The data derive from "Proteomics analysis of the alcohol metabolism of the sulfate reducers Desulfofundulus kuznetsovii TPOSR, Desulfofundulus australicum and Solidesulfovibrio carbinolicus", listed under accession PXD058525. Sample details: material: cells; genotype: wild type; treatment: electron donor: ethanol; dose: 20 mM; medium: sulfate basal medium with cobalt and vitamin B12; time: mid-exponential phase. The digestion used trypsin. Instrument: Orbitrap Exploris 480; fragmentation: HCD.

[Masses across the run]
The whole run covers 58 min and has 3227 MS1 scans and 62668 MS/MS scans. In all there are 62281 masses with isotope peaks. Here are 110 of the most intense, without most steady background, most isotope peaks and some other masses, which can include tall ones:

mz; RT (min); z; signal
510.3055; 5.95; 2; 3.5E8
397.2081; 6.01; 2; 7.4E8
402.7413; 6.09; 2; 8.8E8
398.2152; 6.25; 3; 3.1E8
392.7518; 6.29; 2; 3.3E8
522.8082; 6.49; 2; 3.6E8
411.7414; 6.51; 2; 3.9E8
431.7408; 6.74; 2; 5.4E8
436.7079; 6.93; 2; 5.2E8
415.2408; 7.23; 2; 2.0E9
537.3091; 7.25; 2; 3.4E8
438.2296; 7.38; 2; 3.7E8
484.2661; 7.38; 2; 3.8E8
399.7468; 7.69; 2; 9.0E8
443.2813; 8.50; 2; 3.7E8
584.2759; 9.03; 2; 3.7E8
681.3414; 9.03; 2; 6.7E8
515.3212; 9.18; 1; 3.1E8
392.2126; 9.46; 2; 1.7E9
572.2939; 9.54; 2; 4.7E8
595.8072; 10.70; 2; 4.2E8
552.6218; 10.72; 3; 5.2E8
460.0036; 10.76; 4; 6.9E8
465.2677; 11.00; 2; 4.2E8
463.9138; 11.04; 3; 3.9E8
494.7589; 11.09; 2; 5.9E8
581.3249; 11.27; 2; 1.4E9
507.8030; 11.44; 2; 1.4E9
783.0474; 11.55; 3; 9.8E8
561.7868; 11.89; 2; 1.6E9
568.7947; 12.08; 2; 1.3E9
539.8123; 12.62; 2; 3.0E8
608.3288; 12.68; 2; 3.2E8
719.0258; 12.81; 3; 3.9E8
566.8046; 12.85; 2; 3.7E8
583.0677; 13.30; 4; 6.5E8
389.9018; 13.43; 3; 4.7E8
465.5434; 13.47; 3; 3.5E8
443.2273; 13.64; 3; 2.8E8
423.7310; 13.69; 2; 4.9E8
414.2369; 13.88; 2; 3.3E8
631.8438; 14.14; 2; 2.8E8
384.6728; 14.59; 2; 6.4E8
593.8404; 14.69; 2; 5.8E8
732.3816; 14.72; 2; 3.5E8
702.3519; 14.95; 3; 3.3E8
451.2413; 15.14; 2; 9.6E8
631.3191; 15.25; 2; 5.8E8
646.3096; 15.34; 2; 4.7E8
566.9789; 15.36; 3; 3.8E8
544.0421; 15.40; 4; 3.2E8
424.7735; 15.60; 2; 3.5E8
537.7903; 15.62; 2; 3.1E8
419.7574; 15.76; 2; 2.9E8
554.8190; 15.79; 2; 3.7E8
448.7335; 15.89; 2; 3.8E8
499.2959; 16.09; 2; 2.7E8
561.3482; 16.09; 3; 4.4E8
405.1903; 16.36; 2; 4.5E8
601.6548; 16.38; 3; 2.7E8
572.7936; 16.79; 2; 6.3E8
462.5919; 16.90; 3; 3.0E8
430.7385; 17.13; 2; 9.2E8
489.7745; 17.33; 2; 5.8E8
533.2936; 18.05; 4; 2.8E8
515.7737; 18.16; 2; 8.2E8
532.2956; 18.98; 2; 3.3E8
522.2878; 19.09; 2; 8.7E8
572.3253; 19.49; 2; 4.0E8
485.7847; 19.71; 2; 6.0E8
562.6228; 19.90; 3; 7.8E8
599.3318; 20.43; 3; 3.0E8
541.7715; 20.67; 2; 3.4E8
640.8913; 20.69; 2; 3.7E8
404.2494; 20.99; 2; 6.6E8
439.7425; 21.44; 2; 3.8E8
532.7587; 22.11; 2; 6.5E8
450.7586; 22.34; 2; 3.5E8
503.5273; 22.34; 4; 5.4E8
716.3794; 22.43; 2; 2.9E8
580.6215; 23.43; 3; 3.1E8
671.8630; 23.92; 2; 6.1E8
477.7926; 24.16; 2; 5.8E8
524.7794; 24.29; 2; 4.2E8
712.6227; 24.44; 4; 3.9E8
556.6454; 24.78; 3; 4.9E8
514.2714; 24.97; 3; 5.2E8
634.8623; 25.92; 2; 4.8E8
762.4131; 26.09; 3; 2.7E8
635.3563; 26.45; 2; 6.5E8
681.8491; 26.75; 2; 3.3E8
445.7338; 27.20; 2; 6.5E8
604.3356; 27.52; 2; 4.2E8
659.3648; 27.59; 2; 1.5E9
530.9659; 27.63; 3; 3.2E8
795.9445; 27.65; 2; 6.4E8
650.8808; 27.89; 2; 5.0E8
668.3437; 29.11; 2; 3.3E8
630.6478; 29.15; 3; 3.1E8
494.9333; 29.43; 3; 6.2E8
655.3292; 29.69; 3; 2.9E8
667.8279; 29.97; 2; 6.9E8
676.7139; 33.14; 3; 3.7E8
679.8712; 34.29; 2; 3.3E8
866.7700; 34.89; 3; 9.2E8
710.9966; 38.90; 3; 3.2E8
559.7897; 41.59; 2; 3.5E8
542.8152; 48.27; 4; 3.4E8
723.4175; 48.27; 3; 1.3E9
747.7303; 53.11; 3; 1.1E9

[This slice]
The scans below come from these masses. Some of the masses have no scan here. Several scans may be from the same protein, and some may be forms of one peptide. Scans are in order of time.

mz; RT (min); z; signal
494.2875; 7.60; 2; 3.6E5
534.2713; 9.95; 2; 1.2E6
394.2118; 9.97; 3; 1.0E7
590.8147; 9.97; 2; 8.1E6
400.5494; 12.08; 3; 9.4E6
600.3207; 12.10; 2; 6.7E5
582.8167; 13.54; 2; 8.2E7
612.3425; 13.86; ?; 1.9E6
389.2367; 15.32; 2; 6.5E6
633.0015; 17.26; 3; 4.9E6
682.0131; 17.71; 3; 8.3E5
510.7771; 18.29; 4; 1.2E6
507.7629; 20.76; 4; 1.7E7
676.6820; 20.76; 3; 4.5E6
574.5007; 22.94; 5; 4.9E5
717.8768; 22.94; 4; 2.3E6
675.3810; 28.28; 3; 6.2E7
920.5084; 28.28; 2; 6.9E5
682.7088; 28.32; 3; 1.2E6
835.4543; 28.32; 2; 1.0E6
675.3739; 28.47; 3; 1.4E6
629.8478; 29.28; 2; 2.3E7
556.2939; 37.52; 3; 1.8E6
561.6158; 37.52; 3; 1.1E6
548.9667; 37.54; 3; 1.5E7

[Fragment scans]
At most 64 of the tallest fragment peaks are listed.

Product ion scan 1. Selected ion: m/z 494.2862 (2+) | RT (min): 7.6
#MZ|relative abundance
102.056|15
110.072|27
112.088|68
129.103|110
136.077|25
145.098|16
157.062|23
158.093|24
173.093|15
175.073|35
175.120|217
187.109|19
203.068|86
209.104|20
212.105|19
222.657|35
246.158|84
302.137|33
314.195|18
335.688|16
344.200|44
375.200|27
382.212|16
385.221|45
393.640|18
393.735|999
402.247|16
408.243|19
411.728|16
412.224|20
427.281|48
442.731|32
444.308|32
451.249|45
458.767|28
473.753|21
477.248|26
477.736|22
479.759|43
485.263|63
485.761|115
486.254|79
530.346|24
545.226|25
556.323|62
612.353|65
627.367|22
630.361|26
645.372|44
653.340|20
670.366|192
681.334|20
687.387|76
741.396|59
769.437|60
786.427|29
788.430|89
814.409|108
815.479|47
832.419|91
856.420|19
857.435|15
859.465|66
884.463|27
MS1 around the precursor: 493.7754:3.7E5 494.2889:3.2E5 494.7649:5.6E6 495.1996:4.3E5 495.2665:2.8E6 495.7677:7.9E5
Call: KATGLDQVR
Probability: 0.99
From: Iron-sulfur cluster carrier protein (C3Y92_04265, A0A4P6HIV9, Solidesulfovibrio carbinolicus)
Assignments: y1 at 175.120 | y3 at 402.247 | y5 at 630.361 | y6 at 687.387 | y7 at 788.430 | y8 at 859.465 | y1-NH3 at 158.093 | y3-NH3 at 385.221 | y5-H2O at 612.353 | R-NH3 immonium at 112.088

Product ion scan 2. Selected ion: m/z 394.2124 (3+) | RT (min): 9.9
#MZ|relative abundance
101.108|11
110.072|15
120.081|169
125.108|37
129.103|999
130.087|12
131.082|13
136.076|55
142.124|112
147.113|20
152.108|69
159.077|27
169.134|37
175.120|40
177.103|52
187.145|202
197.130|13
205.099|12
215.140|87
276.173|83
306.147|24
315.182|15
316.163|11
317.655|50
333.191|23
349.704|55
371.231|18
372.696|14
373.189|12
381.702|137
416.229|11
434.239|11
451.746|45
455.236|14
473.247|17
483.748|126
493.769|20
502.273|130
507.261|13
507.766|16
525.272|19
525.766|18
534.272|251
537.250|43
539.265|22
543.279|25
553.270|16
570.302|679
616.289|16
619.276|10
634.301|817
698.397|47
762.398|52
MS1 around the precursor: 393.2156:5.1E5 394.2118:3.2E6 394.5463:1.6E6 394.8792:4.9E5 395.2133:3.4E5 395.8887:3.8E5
Call: LTGFKPGM[+15.9949]SAR
Probability: 0.99
From: Iron-sulfur cluster carrier protein (C3Y92_04265, A0A4P6HIV9, Solidesulfovibrio carbinolicus)
Assignments: y1 at 175.120 | y3 at 333.191 | y5 at 537.250 | y6 at 634.301 | y6++ at 317.655 | y7 at 762.398 | y7++ at 381.702 | y8++ at 455.236 | y9++ at 483.748 | y10++ at 534.272 | b2 at 215.140 | y3-H2O at 315.182 | y3-NH3 at 316.163 | y4-CH4SO at 416.229 | y5-CH4SO at 473.247 | y6-CH4SO at 570.302 | y6-H2O at 616.289 | y7-CH4SO at 698.397 | y7-CH4SO++ at 349.704 | y7-H2O++ at 372.696 | y7-NH3++ at 373.189 | y9-CH4SO++ at 451.746 | y10-CH4SO++ at 502.273 | y10-H2O++ at 525.272 | y10-NH3++ at 525.766 | b2-H2O at 197.130 | a2 at 187.145 | internal TG-CO at 131.082 | internal TG at 159.077 | internal GF-CO at 177.103 | internal GF at 205.099 | internal FK at 276.173 | internal TGF at 306.147 | internal TGFK at 434.239 | K immonium at 101.108 | F immonium at 120.081

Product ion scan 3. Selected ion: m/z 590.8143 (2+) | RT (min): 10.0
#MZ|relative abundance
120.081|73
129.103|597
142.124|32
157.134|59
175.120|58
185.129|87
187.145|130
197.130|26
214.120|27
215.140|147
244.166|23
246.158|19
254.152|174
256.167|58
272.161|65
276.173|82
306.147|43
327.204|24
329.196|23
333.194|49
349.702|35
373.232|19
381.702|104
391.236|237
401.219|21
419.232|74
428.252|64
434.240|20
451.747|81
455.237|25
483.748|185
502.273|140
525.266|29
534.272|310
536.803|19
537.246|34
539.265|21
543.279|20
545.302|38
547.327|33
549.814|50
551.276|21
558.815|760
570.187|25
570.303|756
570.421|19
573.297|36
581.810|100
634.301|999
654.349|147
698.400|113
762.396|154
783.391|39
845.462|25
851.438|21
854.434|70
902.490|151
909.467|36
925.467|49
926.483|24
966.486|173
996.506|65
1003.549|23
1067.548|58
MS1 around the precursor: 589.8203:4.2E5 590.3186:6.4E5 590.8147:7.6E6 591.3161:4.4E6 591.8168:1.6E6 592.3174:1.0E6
The same neutral mass as scan 2, at another charge and at about the same time. The peaks in common include that scan's y1, y5, y6, y7, y7++, y8++, y9++ and y10++.
Call: LTGFKPGM[+15.9949]SAR
Probability: 0.99
From: Iron-sulfur cluster carrier protein (C3Y92_04265, A0A4P6HIV9, Solidesulfovibrio carbinolicus)
Assignments: y1 at 175.120 | y2 at 246.158 | y5 at 537.246 | y6 at 634.301 | y7 at 762.396 | y7++ at 381.702 | y8 at 909.467 | y8++ at 455.237 | y9 at 966.486 | y9++ at 483.748 | y10++ at 534.272 | b2 at 215.140 | b3 at 272.161 | b4 at 419.232 | b5 at 547.327 | y6-CH4SO at 570.303 | y7-CH4SO at 698.400 | y7-CH4SO++ at 349.702 | y8-CH4SO at 845.462 | y9-CH4SO at 902.490 | y9-CH4SO++ at 451.747 | y10-CH4SO++ at 502.273 | y10-H2O++ at 525.266 | b2-H2O at 197.130 | b3-H2O at 254.152 | b4-H2O at 401.219 | a2 at 187.145 | a3 at 244.166 | a4 at 391.236 | precursor-CH4SO++ at 558.815 | precursor-H2O++ at 581.810 | internal FK at 276.173 | internal TGF at 306.147 | internal GFK at 333.194 | internal TGFK at 434.240 | F immonium at 120.081

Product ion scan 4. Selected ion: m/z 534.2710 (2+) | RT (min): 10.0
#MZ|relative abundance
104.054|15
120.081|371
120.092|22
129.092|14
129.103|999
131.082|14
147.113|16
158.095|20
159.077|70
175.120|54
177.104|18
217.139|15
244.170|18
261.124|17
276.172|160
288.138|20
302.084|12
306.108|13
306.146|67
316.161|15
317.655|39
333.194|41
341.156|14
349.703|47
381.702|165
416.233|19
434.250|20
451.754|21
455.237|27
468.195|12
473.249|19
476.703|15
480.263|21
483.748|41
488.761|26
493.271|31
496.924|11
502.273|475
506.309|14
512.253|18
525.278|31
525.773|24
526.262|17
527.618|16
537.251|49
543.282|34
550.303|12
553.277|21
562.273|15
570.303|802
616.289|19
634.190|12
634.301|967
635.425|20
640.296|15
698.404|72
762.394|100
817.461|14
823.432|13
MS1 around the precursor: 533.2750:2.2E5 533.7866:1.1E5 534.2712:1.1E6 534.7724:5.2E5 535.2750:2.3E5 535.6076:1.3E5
Against scan 3, this peptide measures about 113.09 Da lighter. The two peak together, so the shorter may have broken off the longer in the ion source. Shared peaks include scan 3's y1, y5, y6, y7, y7++, y8++ and y9++. Shifted by that mass: that scan's b3 to 159.077 (b2 here), b4 to 306.146 (b3 here).
Call: TGFKPGM[+15.9949]SAR
Probability: 0.90
Alternative assignments: TGFKP[+15.9949]GMSAR 0.05
From: Iron-sulfur cluster carrier protein (C3Y92_04265, A0A4P6HIV9, Solidesulfovibrio carbinolicus)
Assignments (first sequence): y1 at 175.120 | y3 at 333.194 | y5 at 537.251 | y6 at 634.301 | y6++ at 317.655 | y7 at 762.394 | y7++ at 381.702 | y8++ at 455.237 | y9++ at 483.748 | b2 at 159.077 | b3 at 306.146 | y1-NH3 at 158.095 | y3-NH3 at 316.161 | y5-CH4SO at 473.249 | y6-H2O at 616.289 | y7-CH4SO at 698.404 | y7-CH4SO++ at 349.703 | b3-H2O at 288.138 | b4-H2O at 416.233 | b6-H2O at 570.303 | a2 at 131.082 | precursor-CH4SO++ at 502.273 | internal FK at 276.172 | M immonium at 104.054 | F immonium at 120.081

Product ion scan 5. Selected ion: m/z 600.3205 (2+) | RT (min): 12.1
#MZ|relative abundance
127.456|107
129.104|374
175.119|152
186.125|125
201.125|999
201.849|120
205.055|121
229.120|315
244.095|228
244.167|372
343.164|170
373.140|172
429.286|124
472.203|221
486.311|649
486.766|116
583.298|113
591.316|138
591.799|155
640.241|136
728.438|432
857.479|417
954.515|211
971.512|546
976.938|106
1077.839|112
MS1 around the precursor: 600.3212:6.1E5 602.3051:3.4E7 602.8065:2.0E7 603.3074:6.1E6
Call: DLNEEIGGKPK
Probability: 0.99
From: Iron-sulfur cluster carrier protein (C3Y92_04265, A0A4P6HIV9, Solidesulfovibrio carbinolicus)
Assignments: y2 at 244.167 | y4 at 429.286 | y5 at 486.311 | y7 at 728.438 | y8 at 857.479 | y9 at 971.512 | b2 at 229.120 | b3 at 343.164 | b4 at 472.203 | y1-H2O at 129.104 | a2 at 201.125 | precursor-H2O++ at 591.316 | precursor-NH3++ at 591.799 | internal GK at 186.125 | internal NE at 244.095 | internal NEE at 373.140

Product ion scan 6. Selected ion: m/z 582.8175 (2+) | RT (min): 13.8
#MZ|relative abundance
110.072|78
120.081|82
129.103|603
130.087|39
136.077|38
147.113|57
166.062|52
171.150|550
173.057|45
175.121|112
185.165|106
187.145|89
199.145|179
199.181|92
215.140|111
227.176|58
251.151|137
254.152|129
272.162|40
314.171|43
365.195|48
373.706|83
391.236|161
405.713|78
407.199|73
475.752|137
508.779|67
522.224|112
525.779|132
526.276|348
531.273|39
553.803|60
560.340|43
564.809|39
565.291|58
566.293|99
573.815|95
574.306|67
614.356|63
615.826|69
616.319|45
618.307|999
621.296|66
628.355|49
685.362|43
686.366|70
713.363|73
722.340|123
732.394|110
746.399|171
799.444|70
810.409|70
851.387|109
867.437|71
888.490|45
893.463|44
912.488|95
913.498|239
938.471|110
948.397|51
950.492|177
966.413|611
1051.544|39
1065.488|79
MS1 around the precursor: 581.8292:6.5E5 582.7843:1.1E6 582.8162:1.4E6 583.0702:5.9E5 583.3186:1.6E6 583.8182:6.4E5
Relative to scan 3, the neutral mass is about 15.99 Da lighter. Recurring here: that scan's b2, b3 and y1. Moved by the same mass, divided by the ion's charge: scan 3's y6 to 618.307, y7 to 746.399, y7++ to 373.706, y8 to 893.463, y9 to 950.492.
Call: LTGFKPGMSAR
Probability: 0.99
From: Iron-sulfur cluster carrier protein (C3Y92_04265, A0A4P6HIV9, Solidesulfovibrio carbinolicus)
Assignments: y1 at 175.121 | y6 at 618.307 | y7 at 746.399 | y7++ at 373.706 | y8 at 893.463 | y9 at 950.492 | y9++ at 475.752 | y10 at 1051.544 | y10++ at 526.276 | b2 at 215.140 | b3 at 272.162 | y7-NH3++ at 365.195 | b3-H2O at 254.152 | a2 at 187.145 | precursor-H2O++ at 573.815 | precursor-NH3++ at 574.306 | F immonium at 120.081
Likely interfering peptide: VVDETVDMEK, charge 2, m/z 582.78; its peaks: y1 at 147.113 | b2 at 199.145 | b3 at 314.171 | y3 at 407.199 | y4 at 522.224 | y5 at 621.296 | y6 at 722.340 | y7 at 851.387 | y8 at 966.413 | y9 at 1065.488

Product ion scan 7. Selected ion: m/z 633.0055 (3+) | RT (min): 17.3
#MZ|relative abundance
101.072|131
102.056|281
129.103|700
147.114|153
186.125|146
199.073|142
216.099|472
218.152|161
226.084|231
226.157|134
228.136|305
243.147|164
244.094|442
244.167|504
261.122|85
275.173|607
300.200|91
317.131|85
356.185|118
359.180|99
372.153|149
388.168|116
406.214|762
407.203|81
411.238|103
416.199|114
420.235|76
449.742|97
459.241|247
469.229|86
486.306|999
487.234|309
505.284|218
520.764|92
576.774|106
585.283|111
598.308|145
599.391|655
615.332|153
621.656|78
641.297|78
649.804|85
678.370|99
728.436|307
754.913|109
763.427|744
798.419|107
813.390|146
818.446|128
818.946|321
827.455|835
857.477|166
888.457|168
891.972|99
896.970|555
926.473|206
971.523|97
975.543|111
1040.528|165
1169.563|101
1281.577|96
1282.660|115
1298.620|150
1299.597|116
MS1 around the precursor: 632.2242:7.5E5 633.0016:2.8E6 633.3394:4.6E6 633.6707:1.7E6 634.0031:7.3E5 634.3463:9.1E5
Compared with scan 5, this peptide measures about 697.37 Da heavier. Shared peaks include that scan's y2, y5, y7, y8 and y9. Moved by the same mass: that scan's b2 to 926.473 (b8 here), b3 to 1040.528 (b9 here), b4 to 1169.563 (b10 here).
Call: NEQGLRDLNEEIGGKPK
Probability: 0.90
From: Iron-sulfur cluster carrier protein (C3Y92_04265, A0A4P6HIV9, Solidesulfovibrio carbinolicus)
Assignments: y1 at 147.114 | y2 at 244.167 | y5 at 486.306 | y6 at 599.391 | y6++ at 300.200 | y7 at 728.436 | y8 at 857.477 | y9 at 971.523 | y12++ at 678.370 | y14++ at 763.427 | y15++ at 827.455 | y16++ at 891.972 | b2 at 244.094 | b3 at 372.153 | b7 at 813.390 | b7++ at 407.203 | b8 at 926.473 | b9 at 1040.528 | b9++ at 520.764 | b10 at 1169.563 | b10++ at 585.283 | b11 at 1298.620 | b11++ at 649.804 | y1-H2O at 129.103 | y2-H2O at 226.157 | y8-H2O++ at 420.235 | y14-NH3++ at 754.913 | y15-H2O++ at 818.446 | y15-NH3++ at 818.946 | b2-H2O at 226.084 | b10-NH3++ at 576.774 | b11-NH3 at 1281.577 | b11-NH3++ at 641.297 | a2 at 216.099 | internal GK at 186.125 | internal LN at 228.136 | internal GGK at 243.147 | Q immonium at 101.072 | E immonium at 102.056

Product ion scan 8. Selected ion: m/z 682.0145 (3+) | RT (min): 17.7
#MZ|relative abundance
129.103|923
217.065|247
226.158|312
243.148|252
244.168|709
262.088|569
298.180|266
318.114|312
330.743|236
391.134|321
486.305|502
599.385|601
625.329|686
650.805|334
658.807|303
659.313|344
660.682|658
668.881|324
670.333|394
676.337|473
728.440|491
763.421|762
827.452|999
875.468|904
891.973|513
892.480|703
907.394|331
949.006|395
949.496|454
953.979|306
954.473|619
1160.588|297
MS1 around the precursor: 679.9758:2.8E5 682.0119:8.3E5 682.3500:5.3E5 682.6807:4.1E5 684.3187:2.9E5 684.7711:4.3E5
Compared with scan 7, this peptide measures about 147.03 Da heavier. The peaks in common include scan 7's y2, y5, y6, y7, y14++, y15++ and y16++. Shifted by that mass, divided by the ion's charge: that scan's b10++ to 658.807 (b11++ here).
Call: M[+15.9949]NEQGLRDLNEEIGGKPK
Probability: 0.90
From: Iron-sulfur cluster carrier protein (C3Y92_04265, A0A4P6HIV9, Solidesulfovibrio carbinolicus)
Assignments: y2 at 244.168 | y5 at 486.305 | y6 at 599.385 | y7 at 728.440 | y14++ at 763.421 | y15++ at 827.452 | y16++ at 891.973 | y17++ at 949.006 | b2 at 262.088 | b3 at 391.134 | b11++ at 658.807 | y1-H2O at 129.103 | y2-H2O at 226.158 | y9-NH3 at 954.473 | precursor-CH4SO+++ at 660.682 | precursor-NH3+++ at 676.337 | internal GGK at 243.148 | b11++ isotope at 659.313 | y16++ isotope at 892.480

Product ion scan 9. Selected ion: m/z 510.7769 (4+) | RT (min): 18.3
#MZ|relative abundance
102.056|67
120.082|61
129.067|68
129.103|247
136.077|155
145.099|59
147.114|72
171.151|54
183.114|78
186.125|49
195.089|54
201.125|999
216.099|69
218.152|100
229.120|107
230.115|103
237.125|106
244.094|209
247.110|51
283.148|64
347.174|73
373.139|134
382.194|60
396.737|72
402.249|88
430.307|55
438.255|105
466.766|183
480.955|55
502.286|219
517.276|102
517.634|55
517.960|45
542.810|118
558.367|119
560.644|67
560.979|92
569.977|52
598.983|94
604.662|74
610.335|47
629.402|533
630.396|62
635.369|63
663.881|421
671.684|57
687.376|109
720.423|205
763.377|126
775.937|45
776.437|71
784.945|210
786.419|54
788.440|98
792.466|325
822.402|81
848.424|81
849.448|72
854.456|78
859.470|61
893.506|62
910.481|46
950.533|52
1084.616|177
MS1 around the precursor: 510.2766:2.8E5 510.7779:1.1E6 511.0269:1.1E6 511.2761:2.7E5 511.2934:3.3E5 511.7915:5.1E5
Against scan 1, the neutral mass is about 1052.52 Da heavier. Recurring here: that scan's y3, y6, y7 and y8.
Call: DLNEEIGGKPKATGLDQVR
Probability: 0.99
From: Iron-sulfur cluster carrier protein (C3Y92_04265, A0A4P6HIV9, Solidesulfovibrio carbinolicus)
Assignments: y3 at 402.249 | y4 at 517.276 | y6 at 687.376 | y7 at 788.440 | y8 at 859.470 | y10 at 1084.616 | y10++ at 542.810 | y12++ at 635.369 | y13++ at 663.881 | y14++ at 720.423 | y15++ at 784.945 | y17+++ at 604.662 | b2 at 229.120 | y15-H2O++ at 775.937 | y15-NH3++ at 776.437 | a2 at 201.125 | internal ATG at 230.115 | internal NEE at 373.139 | E immonium at 102.056

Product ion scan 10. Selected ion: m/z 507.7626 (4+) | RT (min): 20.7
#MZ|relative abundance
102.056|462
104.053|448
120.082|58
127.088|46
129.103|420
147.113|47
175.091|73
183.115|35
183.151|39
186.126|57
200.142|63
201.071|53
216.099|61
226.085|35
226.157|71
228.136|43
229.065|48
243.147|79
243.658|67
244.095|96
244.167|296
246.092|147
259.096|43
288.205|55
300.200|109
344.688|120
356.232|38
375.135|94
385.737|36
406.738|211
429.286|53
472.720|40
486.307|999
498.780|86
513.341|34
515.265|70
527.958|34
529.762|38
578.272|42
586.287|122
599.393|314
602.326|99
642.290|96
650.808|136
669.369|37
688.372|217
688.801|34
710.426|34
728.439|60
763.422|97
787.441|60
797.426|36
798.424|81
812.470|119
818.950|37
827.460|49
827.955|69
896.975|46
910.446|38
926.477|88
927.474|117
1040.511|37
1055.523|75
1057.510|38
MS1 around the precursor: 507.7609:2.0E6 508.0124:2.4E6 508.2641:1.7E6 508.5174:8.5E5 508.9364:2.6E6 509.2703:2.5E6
Against scan 8, the neutral mass is about 16.00 Da lighter. Recurring here: scan 8's y2, y5, y6, y7, y14++ and y15++. Moved by the same mass, divided by the ion's charge: that scan's b2 to 246.092, b3 to 375.135, b11++ to 650.808.
Call: MNEQGLRDLNEEIGGKPK
Probability: 0.99
From: Iron-sulfur cluster carrier protein (C3Y92_04265, A0A4P6HIV9, Solidesulfovibrio carbinolicus)
Assignments: y1 at 147.113 | y2 at 244.167 | y4 at 429.286 | y5 at 486.307 | y5++ at 243.658 | y6 at 599.393 | y6++ at 300.200 | y7 at 728.439 | y14++ at 763.422 | y15++ at 827.460 | b2 at 246.092 | b3 at 375.135 | b8++ at 472.720 | b9 at 1057.510 | b10++ at 586.287 | b11++ at 650.808 | y1-H2O at 129.103 | y2-H2O at 226.157 | y7-H2O at 710.426 | y12-H2O++ at 669.369 | y15-NH3++ at 818.950 | b2-NH3 at 229.065 | b11-NH3++ at 642.290 | internal GK at 186.126 | internal LN-CO at 200.142 | internal NE-CO at 216.099 | internal NE-H2O at 226.085 | internal LN at 228.136 | internal GGK at 243.147 | internal NE at 244.095 | internal EE at 259.096 | internal IGGK at 356.232 | E immonium at 102.056 | M immonium at 104.053 | y15++ isotope at 827.955

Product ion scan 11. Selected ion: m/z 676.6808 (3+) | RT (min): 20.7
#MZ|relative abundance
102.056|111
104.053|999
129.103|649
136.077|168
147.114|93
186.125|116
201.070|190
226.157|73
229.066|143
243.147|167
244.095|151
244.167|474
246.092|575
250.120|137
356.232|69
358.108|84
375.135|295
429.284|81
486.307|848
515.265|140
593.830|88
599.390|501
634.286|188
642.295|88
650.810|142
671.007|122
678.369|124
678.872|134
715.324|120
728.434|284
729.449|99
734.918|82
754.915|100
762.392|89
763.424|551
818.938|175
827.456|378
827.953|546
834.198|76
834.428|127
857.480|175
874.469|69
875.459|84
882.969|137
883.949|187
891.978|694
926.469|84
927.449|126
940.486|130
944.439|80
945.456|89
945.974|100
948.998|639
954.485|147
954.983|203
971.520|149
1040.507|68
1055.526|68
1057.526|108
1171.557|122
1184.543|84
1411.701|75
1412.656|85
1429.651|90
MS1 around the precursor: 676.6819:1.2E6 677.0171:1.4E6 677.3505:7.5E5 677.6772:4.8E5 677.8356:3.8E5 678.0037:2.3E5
Same neutral mass as scan 10, at another charge and at about the same time. Shared peaks include scan 10's y1, y2, y4, y5, y6, y7, y14++ and y15++.
Call: MNEQGLRDLNEEIGGKPK
Probability: 0.99
From: Iron-sulfur cluster carrier protein (C3Y92_04265, A0A4P6HIV9, Solidesulfovibrio carbinolicus)
Assignments: y1 at 147.114 | y2 at 244.167 | y4 at 429.284 | y5 at 486.307 | y6 at 599.390 | y7 at 728.434 | y8 at 857.480 | y9 at 971.520 | y12++ at 678.369 | y13++ at 734.918 | y14++ at 763.424 | y15++ at 827.456 | y16++ at 891.978 | y17++ at 948.998 | b2 at 246.092 | b3 at 375.135 | b8 at 944.439 | b9 at 1057.526 | b10 at 1171.557 | b11++ at 650.810 | b12 at 1429.651 | b12++ at 715.324 | y1-H2O at 129.103 | y2-H2O at 226.157 | y9-NH3 at 954.485 | y14-NH3++ at 754.915 | y15-NH3++ at 818.938 | y16-H2O++ at 882.969 | y17-NH3++ at 940.486 | b2-NH3 at 229.066 | b3-NH3 at 358.108 | b11-NH3++ at 642.295 | precursor-NH3+++ at 671.007 | internal GK at 186.125 | internal GGK at 243.147 | internal NE at 244.095 | internal IGGK at 356.232 | E immonium at 102.056 | M immonium at 104.053 | y12++ isotope at 678.872 | y15++ isotope at 827.953

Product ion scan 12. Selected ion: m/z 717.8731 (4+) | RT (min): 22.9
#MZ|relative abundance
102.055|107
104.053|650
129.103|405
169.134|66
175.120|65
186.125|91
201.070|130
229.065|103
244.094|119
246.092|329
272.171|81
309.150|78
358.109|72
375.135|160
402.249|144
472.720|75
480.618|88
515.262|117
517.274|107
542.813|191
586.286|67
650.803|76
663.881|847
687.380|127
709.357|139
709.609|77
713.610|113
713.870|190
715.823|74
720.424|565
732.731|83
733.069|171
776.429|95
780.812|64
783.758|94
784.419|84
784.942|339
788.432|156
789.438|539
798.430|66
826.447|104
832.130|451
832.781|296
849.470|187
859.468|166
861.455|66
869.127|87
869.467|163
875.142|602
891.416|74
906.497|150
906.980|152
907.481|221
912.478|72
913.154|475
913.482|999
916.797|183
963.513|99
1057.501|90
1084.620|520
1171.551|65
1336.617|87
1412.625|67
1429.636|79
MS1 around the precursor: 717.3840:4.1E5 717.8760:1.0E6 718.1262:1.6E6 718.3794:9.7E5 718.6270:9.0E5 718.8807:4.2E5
Compared with scan 9, the neutral mass is about 828.38 Da heavier. The peaks in common include scan 9's y6, y7, y8, y10, y10++, y13++, y14++ and y15++. Shifted by that mass: scan 9's b2 to 1057.501 (b9 here).
Call: MNEQGLRDLNEEIGGKPKATGLDQVR
Probability: 0.99
From: Iron-sulfur cluster carrier protein (C3Y92_04265, A0A4P6HIV9, Solidesulfovibrio carbinolicus)
Assignments: y1 at 175.120 | y3 at 402.249 | y4 at 517.274 | y6 at 687.380 | y7 at 788.432 | y8 at 859.468 | y10 at 1084.620 | y10++ at 542.813 | y13++ at 663.881 | y14++ at 720.424 | y14+++ at 480.618 | y15++ at 784.942 | y16++ at 849.470 | y17++ at 906.497 | y20+++ at 732.731 | y22+++ at 789.438 | y23+++ at 832.130 | y24+++ at 875.142 | y25+++ at 913.154 | b2 at 246.092 | b3 at 375.135 | b8++ at 472.720 | b9 at 1057.501 | b10 at 1171.551 | b10++ at 586.286 | b11++ at 650.803 | b12 at 1429.636 | y15-NH3++ at 776.429 | b2-NH3 at 229.065 | b3-NH3 at 358.109 | b12-NH3 at 1412.625 | precursor-NH3++++ at 713.610 | internal GK at 186.125 | internal NE at 244.094 | E immonium at 102.055 | M immonium at 104.053 | y20+++ isotope at 733.069 | y25+++ isotope at 913.482

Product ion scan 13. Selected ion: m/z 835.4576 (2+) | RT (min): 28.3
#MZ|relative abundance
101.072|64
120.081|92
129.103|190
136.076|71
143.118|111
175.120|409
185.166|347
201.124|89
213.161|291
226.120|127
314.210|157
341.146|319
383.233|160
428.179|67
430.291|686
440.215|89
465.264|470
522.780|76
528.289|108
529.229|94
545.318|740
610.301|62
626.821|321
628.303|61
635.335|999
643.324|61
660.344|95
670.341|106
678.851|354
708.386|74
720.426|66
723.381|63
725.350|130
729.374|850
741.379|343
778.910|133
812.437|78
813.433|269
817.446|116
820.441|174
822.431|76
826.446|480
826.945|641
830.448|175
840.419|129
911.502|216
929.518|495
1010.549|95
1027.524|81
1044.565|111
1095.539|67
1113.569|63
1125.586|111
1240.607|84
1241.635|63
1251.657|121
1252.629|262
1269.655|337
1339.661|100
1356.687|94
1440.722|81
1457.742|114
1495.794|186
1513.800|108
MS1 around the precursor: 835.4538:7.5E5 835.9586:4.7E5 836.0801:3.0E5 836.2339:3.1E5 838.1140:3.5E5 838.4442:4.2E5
Call: IVTSPQDVAVDDVRR
Probability: 0.90
From: Iron-sulfur cluster carrier protein (C3Y92_04265, A0A4P6HIV9, Solidesulfovibrio carbinolicus)
Assignments: y1 at 175.120 | y3 at 430.291 | y4 at 545.318 | y5 at 660.344 | y7 at 830.448 | y8 at 929.518 | y8++ at 465.264 | y9++ at 522.780 | y11 at 1269.655 | y11++ at 635.335 | y12 at 1356.687 | y12++ at 678.851 | y13 at 1457.742 | y13++ at 729.374 | y14++ at 778.910 | b2 at 213.161 | b3 at 314.210 | b7 at 741.379 | b10 at 1010.549 | b11 at 1125.586 | b12 at 1240.607 | b13 at 1339.661 | b14 at 1495.794 | y4-NH3 at 528.289 | y5-NH3 at 643.324 | y7-H2O at 812.437 | y7-NH3 at 813.433 | y8-H2O at 911.502 | y9-NH3 at 1027.524 | y11-H2O at 1251.657 | y11-NH3 at 1252.629 | y11-NH3++ at 626.821 | y12-NH3++ at 670.341 | y13-NH3 at 1440.722 | b4-H2O at 383.233 | b7-H2O at 723.381 | b8-H2O at 822.431 | a2 at 185.166 | precursor-H2O++ at 826.446 | precursor-NH3++ at 826.945 | internal VT at 201.124 | internal PQ at 226.120 | internal PQD at 341.146 | internal SPQD at 428.179 | internal PQDV at 440.215 | Q immonium at 101.072

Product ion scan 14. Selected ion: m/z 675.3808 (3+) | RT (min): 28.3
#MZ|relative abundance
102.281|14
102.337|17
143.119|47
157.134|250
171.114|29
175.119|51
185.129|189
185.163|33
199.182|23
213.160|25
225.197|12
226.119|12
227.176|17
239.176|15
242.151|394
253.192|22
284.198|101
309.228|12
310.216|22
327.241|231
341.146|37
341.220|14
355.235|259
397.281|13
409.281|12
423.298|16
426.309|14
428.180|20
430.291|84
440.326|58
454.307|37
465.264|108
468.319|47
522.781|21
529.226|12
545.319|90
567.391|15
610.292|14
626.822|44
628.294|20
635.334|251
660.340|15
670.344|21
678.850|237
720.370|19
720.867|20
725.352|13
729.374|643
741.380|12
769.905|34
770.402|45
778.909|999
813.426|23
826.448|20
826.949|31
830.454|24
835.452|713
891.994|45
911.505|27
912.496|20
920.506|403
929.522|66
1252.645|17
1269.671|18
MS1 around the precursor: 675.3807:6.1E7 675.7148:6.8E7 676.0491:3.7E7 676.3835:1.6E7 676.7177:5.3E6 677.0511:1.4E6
Relative to scan 13, this peptide measures about 354.22 Da heavier. The peaks in common include scan 13's y8, y8++, y9++, y11, y11++, y12++, y13++ and y14++. Shifted by that mass: that scan's b2 to 567.391 (b6 here).
Call: ALGLIVTSPQDVAVDDVRR
Probability: 0.99
From: Iron-sulfur cluster carrier protein (C3Y92_04265, A0A4P6HIV9, Solidesulfovibrio carbinolicus)
Assignments: y1 at 175.119 | y3 at 430.291 | y4 at 545.319 | y5 at 660.340 | y7 at 830.454 | y8 at 929.522 | y8++ at 465.264 | y9++ at 522.781 | y11 at 1269.671 | y11++ at 635.334 | y12++ at 678.850 | y13++ at 729.374 | y14++ at 778.909 | y15++ at 835.452 | y16++ at 891.994 | y17++ at 920.506 | b2 at 185.129 | b3 at 242.151 | b4 at 355.235 | b5 at 468.319 | b6 at 567.391 | y7-NH3 at 813.426 | y8-H2O at 911.505 | y8-NH3 at 912.496 | y11-NH3 at 1252.645 | y11-NH3++ at 626.822 | y12-NH3++ at 670.344 | y13-H2O++ at 720.370 | y13-NH3++ at 720.867 | y14-H2O++ at 769.905 | y14-NH3++ at 770.402 | y15-H2O++ at 826.448 | a2 at 157.134 | a4 at 327.241 | a5 at 440.326 | internal LG-CO at 143.119 | internal LG at 171.114 | internal LI-CO at 199.182 | internal IV at 213.160 | internal PQ at 226.119 | internal LI at 227.176 | internal LGL at 284.198 | internal PQD at 341.146 | internal LGLI at 397.281 | internal SPQD at 428.180 | y15-H2O++ isotope at 826.949

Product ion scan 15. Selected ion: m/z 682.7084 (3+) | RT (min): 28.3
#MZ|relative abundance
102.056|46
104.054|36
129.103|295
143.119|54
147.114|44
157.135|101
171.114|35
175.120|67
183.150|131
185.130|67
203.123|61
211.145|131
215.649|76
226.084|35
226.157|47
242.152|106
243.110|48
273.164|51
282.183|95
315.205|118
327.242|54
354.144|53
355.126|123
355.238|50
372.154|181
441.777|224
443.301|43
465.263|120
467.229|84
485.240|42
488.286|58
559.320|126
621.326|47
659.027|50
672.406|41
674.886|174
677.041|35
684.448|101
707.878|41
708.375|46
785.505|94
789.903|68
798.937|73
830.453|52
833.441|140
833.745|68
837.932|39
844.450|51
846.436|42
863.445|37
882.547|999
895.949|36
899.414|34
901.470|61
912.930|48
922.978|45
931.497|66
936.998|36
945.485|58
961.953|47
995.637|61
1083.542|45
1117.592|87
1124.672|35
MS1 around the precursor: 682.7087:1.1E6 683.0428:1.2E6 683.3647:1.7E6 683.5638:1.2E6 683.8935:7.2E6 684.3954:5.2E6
Against scan 14, the neutral mass is about 21.98 Da heavier. Shared peaks include that scan's b2, b3, b4, y1, y7 and y8++. Moved by the same mass, divided by the ion's charge: that scan's y14++ to 789.903, y15++ to 846.436, y17++ to 931.497.
Call: ALGLIVTSPQDVAVDDVRR and a sodium ion in place of a proton (+21.982 Da), position not fixed by the fragments
Probability: 0.90
From: Iron-sulfur cluster carrier protein (C3Y92_04265, A0A4P6HIV9, Solidesulfovibrio carbinolicus)
Assignments: y1 at 175.120 | y3++ at 215.649 | y4++ at 273.164 | y7 at 830.453 | y8++ at 465.263 | y14++ at 789.903 | y15++ at 846.436 | y17++ at 931.497 | y18+++ at 659.027 | b2 at 185.130 | b3 at 242.152 | b4 at 355.238 | b11 at 1117.592 | y15-NH3++ at 837.932 | y17-NH3++ at 922.978 | a2 at 157.135 | a4 at 327.242

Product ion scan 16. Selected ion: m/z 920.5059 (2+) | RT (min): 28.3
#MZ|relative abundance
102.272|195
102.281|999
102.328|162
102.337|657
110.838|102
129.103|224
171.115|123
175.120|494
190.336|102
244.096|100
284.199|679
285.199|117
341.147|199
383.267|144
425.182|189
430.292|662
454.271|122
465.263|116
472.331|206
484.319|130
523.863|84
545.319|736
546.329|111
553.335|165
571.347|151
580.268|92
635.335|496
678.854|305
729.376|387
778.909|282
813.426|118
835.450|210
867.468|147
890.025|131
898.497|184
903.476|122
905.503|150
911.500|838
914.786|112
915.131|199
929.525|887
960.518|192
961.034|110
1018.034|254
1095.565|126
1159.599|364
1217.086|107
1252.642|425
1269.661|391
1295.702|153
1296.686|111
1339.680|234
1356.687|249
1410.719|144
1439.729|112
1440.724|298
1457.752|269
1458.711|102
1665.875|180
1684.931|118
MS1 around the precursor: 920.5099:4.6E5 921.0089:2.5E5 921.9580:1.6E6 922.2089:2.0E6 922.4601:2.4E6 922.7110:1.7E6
Against scan 13, this peptide measures about 170.10 Da heavier. The peaks in common include that scan's y8++, y11, y11++, y12, y12++, y13, y13++ and y14++. Shifted by that mass: scan 13's b2 to 383.267 (b4 here), b3 to 484.319 (b5 here), b11 to 1295.702 (b13 here), b12 to 1410.719 (b14 here), b14 to 1665.875 (b16 here).
Call: GLIVTSPQDVAVDDVRR
Probability: 0.99
From: Iron-sulfur cluster carrier protein (C3Y92_04265, A0A4P6HIV9, Solidesulfovibrio carbinolicus)
Assignments: y1 at 175.120 | y3 at 430.292 | y4 at 545.319 | y8 at 929.525 | y8++ at 465.263 | y11 at 1269.661 | y11++ at 635.335 | y12 at 1356.687 | y12++ at 678.854 | y13 at 1457.752 | y13++ at 729.376 | y14++ at 778.909 | y15++ at 835.450 | b2 at 171.115 | b3 at 284.199 | b4 at 383.267 | b5 at 484.319 | b6 at 571.347 | b9 at 911.500 | b13 at 1295.702 | b14 at 1410.719 | b16 at 1665.875 | y7-NH3 at 813.426 | y11-NH3 at 1252.642 | y12-NH3 at 1339.680 | y13-H2O at 1439.729 | y13-NH3 at 1440.724 | b6-H2O at 553.335 | internal QD at 244.096 | internal PQD at 341.147

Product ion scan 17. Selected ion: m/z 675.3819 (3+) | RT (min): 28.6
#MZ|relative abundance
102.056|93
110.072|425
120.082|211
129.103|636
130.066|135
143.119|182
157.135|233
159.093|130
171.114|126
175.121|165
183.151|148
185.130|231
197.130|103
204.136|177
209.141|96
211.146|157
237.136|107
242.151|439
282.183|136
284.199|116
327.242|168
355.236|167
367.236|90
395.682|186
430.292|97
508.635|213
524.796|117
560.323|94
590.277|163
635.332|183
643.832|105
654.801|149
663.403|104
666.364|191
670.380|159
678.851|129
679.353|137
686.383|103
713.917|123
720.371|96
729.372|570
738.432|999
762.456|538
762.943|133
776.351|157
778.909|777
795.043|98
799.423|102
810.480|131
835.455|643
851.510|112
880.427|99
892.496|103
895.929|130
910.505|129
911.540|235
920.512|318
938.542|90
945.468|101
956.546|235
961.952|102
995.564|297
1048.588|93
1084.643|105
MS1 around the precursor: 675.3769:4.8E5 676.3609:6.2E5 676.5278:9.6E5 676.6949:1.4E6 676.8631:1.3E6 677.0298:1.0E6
The same precursor as scan 14 and at about the same time. Shared peaks include scan 14's y1, y3, y11++, y12++, y13++, y14++, y15++ and y17++.
Call: ALGLIVTSPQDVAVDDVRR
Probability: 0.99
From: Iron-sulfur cluster carrier protein (C3Y92_04265, A0A4P6HIV9, Solidesulfovibrio carbinolicus)
Assignments: y1 at 175.121 | y3 at 430.292 | y11++ at 635.332 | y12++ at 678.851 | y13++ at 729.372 | y14++ at 778.909 | y15++ at 835.455 | y17++ at 920.512 | b2 at 185.130 | b3 at 242.151 | b4 at 355.236 | y13-H2O++ at 720.371 | a2 at 157.135 | a4 at 327.242 | internal LGL at 284.199 | y12++ isotope at 679.353

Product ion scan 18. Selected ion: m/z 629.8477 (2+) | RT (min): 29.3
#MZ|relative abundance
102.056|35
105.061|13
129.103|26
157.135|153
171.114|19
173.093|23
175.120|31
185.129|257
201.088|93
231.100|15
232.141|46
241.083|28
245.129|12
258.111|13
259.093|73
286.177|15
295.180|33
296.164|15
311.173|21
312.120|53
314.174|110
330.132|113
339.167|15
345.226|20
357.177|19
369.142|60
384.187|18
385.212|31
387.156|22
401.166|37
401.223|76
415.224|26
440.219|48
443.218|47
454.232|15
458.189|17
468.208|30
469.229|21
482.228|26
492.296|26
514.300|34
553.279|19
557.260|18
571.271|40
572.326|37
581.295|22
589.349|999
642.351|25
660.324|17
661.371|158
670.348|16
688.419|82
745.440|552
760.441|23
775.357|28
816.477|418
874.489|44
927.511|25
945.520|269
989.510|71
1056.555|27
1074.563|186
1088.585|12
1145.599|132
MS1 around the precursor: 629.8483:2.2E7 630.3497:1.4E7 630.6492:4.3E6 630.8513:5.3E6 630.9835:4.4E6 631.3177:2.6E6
Call: LAEEAGVPFLGR
Probability: 0.99
From: Iron-sulfur cluster carrier protein (C3Y92_04265, A0A4P6HIV9, Solidesulfovibrio carbinolicus)
Assignments: y1 at 175.120 | y2 at 232.141 | y3 at 345.226 | y4 at 492.296 | y5 at 589.349 | y6 at 688.419 | y7 at 745.440 | y8 at 816.477 | y9 at 945.520 | y10 at 1074.563 | y11 at 1145.599 | b2 at 185.129 | b3 at 314.174 | b4 at 443.218 | b6 at 571.271 | b7 at 670.348 | y5-NH3 at 572.326 | y9-H2O at 927.511 | y10-H2O at 1056.555 | b3-H2O at 296.164 | a2 at 157.135 | a3 at 286.177 | a4 at 415.224 | a7 at 642.351 | internal LG at 171.114 | internal AE-CO at 173.093 | internal AE at 201.088 | internal EE-CO at 231.100 | internal EE-H2O at 241.083 | internal PF at 245.129 | internal EAG at 258.111 | internal EE at 259.093 | internal AEE-H2O at 312.120 | internal AEE at 330.132 | internal EAGV at 357.177 | internal EEAG at 387.156 | internal AEEA at 401.166 | internal GVPF at 401.223 | E immonium at 102.056

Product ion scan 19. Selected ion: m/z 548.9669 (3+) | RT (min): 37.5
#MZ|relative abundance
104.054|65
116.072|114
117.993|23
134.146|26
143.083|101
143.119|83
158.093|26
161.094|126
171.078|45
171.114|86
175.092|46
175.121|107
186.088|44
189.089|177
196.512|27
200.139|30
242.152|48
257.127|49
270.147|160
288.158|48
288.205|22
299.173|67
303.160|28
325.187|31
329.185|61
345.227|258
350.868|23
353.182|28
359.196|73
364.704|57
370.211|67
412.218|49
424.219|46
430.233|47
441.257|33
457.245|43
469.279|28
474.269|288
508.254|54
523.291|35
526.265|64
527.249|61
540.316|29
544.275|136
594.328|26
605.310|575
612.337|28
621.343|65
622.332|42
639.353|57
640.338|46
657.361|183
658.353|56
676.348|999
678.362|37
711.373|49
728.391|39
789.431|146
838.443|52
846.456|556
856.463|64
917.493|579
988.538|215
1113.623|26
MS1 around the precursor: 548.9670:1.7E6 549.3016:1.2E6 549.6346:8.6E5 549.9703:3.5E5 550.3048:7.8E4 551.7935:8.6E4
Call: STVAANLAAGLAMEGLR
Probability: 0.99
From: Iron-sulfur cluster carrier protein (C3Y92_04265, A0A4P6HIV9, Solidesulfovibrio carbinolicus)
Assignments: y1 at 175.121 | y2 at 288.205 | y3 at 345.227 | y4 at 474.269 | y5 at 605.310 | y5++ at 303.160 | y6 at 676.348 | y7 at 789.431 | y8 at 846.456 | y9 at 917.493 | y10 at 988.538 | b2 at 189.089 | b3 at 288.158 | b4 at 359.196 | b5 at 430.233 | b6 at 544.275 | b7 at 657.361 | b8 at 728.391 | b10 at 856.463 | y1-NH3 at 158.093 | y4-NH3 at 457.245 | b2-H2O at 171.078 | b3-H2O at 270.147 | b5-H2O at 412.218 | b6-H2O at 526.265 | b6-NH3 at 527.249 | b7-H2O at 639.353 | b7-NH3 at 640.338 | b8-NH3 at 711.373 | b10-H2O at 838.443 | a2 at 161.094 | internal AA at 143.083 | internal VA-CO at 143.119 | internal VA at 171.114 | internal AN at 186.088 | internal VAA at 242.152 | internal AAN at 257.127 | internal ANL at 299.173 | internal AANL at 370.211 | M immonium at 104.054

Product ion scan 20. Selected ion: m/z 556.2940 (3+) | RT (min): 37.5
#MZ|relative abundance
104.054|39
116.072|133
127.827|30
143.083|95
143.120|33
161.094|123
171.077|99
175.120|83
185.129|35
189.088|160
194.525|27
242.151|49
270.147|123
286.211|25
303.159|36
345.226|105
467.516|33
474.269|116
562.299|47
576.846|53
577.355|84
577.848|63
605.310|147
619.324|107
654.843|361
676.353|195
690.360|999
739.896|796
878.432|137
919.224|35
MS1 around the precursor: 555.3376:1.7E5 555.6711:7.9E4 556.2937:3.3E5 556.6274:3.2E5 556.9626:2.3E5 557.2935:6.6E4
Call: unidentified

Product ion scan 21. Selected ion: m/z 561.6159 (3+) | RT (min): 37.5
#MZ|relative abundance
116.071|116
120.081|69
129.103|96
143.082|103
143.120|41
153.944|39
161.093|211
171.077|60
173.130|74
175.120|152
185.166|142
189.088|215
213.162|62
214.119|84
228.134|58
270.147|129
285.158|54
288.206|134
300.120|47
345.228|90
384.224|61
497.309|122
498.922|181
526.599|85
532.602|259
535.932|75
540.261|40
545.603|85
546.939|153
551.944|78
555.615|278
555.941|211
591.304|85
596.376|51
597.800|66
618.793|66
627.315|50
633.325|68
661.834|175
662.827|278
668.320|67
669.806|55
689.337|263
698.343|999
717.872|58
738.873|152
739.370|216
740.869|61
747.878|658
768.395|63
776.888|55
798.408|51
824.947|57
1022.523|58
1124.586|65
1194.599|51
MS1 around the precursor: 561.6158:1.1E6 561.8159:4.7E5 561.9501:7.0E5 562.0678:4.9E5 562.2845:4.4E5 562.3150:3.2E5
Against scan 19, this peptide measures about 37.95 Da heavier. Recurring here: that scan's b2, y1, y2 and y3.
Call: STVAANLAAGLAMEGLR with a calcium ion in place of two protons (+37.947 Da) (unlocalised)
Probability: 0.90
From: Iron-sulfur cluster carrier protein (C3Y92_04265, A0A4P6HIV9, Solidesulfovibrio carbinolicus)
Assignments: y1 at 175.120 | y2 at 288.206 | y3 at 345.228 | y12++ at 627.315 | y13++ at 662.827 | y14++ at 698.343 | y15++ at 747.878 | y15+++ at 498.922 | y16++ at 798.408 | y16+++ at 532.602 | b2 at 189.088 | y12-NH3++ at 618.793 | y14-H2O++ at 689.337 | y15-H2O++ at 738.873 | y15-NH3++ at 739.370 | b2-H2O at 171.077 | b3-H2O at 270.147 | a2 at 161.093 | precursor-H2O+++ at 555.615 | precursor-NH3+++ at 555.941 | internal AA at 143.082 | internal NL at 228.134

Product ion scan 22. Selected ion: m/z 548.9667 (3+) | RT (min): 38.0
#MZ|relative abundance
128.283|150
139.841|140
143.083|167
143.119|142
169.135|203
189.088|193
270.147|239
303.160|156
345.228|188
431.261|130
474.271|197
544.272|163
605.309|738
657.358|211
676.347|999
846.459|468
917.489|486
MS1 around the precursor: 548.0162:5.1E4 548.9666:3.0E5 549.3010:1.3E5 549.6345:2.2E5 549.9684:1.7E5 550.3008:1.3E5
The same precursor as scan 19. The peaks in common include scan 19's b7, y3, y4, y5, y5++, y6, y8 and y9.
Call: STVAANLAAGLAMEGLR
Probability: 0.99
From: Iron-sulfur cluster carrier protein (C3Y92_04265, A0A4P6HIV9, Solidesulfovibrio carbinolicus)
Assignments: y3 at 345.228 | y4 at 474.271 | y5 at 605.309 | y5++ at 303.160 | y6 at 676.347 | y8 at 846.459 | y9 at 917.489 | b2 at 189.088 | b6 at 544.272 | b7 at 657.358 | b3-H2O at 270.147 | internal AA at 143.083

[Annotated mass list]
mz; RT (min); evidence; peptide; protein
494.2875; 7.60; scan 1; KATGLDQVR; Iron-sulfur cluster carrier protein (A0A4P6HIV9)
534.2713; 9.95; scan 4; TGFKPGM[+15.9949]SAR (site uncertain); Iron-sulfur cluster carrier protein (A0A4P6HIV9)
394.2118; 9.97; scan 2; LTGFKPGM[+15.9949]SAR; Iron-sulfur cluster carrier protein (A0A4P6HIV9)
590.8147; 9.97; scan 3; LTGFKPGM[+15.9949]SAR; Iron-sulfur cluster carrier protein (A0A4P6HIV9)
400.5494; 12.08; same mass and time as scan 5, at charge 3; DLNEEIGGKPK; Iron-sulfur cluster carrier protein (A0A4P6HIV9)
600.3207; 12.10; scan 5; DLNEEIGGKPK; Iron-sulfur cluster carrier protein (A0A4P6HIV9)
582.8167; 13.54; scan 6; LTGFKPGMSAR; Iron-sulfur cluster carrier protein (A0A4P6HIV9)
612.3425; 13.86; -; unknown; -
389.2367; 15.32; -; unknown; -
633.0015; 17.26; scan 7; NEQGLRDLNEEIGGKPK; Iron-sulfur cluster carrier protein (A0A4P6HIV9)
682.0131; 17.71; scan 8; M[+15.9949]NEQGLRDLNEEIGGKPK; Iron-sulfur cluster carrier protein (A0A4P6HIV9)
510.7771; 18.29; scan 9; DLNEEIGGKPKATGLDQVR; Iron-sulfur cluster carrier protein (A0A4P6HIV9)
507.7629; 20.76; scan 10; MNEQGLRDLNEEIGGKPK; Iron-sulfur cluster carrier protein (A0A4P6HIV9)
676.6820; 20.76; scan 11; MNEQGLRDLNEEIGGKPK; Iron-sulfur cluster carrier protein (A0A4P6HIV9)
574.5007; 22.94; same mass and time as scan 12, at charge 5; MNEQGLRDLNEEIGGKPKATGLDQVR; Iron-sulfur cluster carrier protein (A0A4P6HIV9)
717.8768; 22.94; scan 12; MNEQGLRDLNEEIGGKPKATGLDQVR; Iron-sulfur cluster carrier protein (A0A4P6HIV9)
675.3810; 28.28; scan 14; ALGLIVTSPQDVAVDDVRR; Iron-sulfur cluster carrier protein (A0A4P6HIV9)
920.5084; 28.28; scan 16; GLIVTSPQDVAVDDVRR; Iron-sulfur cluster carrier protein (A0A4P6HIV9)
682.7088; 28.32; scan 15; ALGLIVTSPQDVAVDDVRR with a sodium ion in place of a proton (+21.982 Da); the site is not settled; Iron-sulfur cluster carrier protein (A0A4P6HIV9)
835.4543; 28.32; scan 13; IVTSPQDVAVDDVRR; Iron-sulfur cluster carrier protein (A0A4P6HIV9)
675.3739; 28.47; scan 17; ALGLIVTSPQDVAVDDVRR; Iron-sulfur cluster carrier protein (A0A4P6HIV9)
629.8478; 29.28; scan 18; LAEEAGVPFLGR; Iron-sulfur cluster carrier protein (A0A4P6HIV9)
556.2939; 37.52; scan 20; unknown; -
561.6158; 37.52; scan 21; STVAANLAAGLAMEGLR with a calcium ion in place of two protons (+37.947 Da); the site is not settled; Iron-sulfur cluster carrier protein (A0A4P6HIV9)
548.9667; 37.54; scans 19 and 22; STVAANLAAGLAMEGLR; Iron-sulfur cluster carrier protein (A0A4P6HIV9)

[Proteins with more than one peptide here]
- Scans 1, 2, 3, 4, 5, 6, 7, 8, 9, 10, 11, 12, 13, 14, 15, 16, 17, 18, 19, 21 and 22: 13 peptides of Iron-sulfur cluster carrier protein (C3Y92_04265, A0A4P6HIV9, Solidesulfovibrio carbinolicus). These scans cover residues 1-26, 41-57, 76-86, 162-180 and 222-233 of its 292 residues.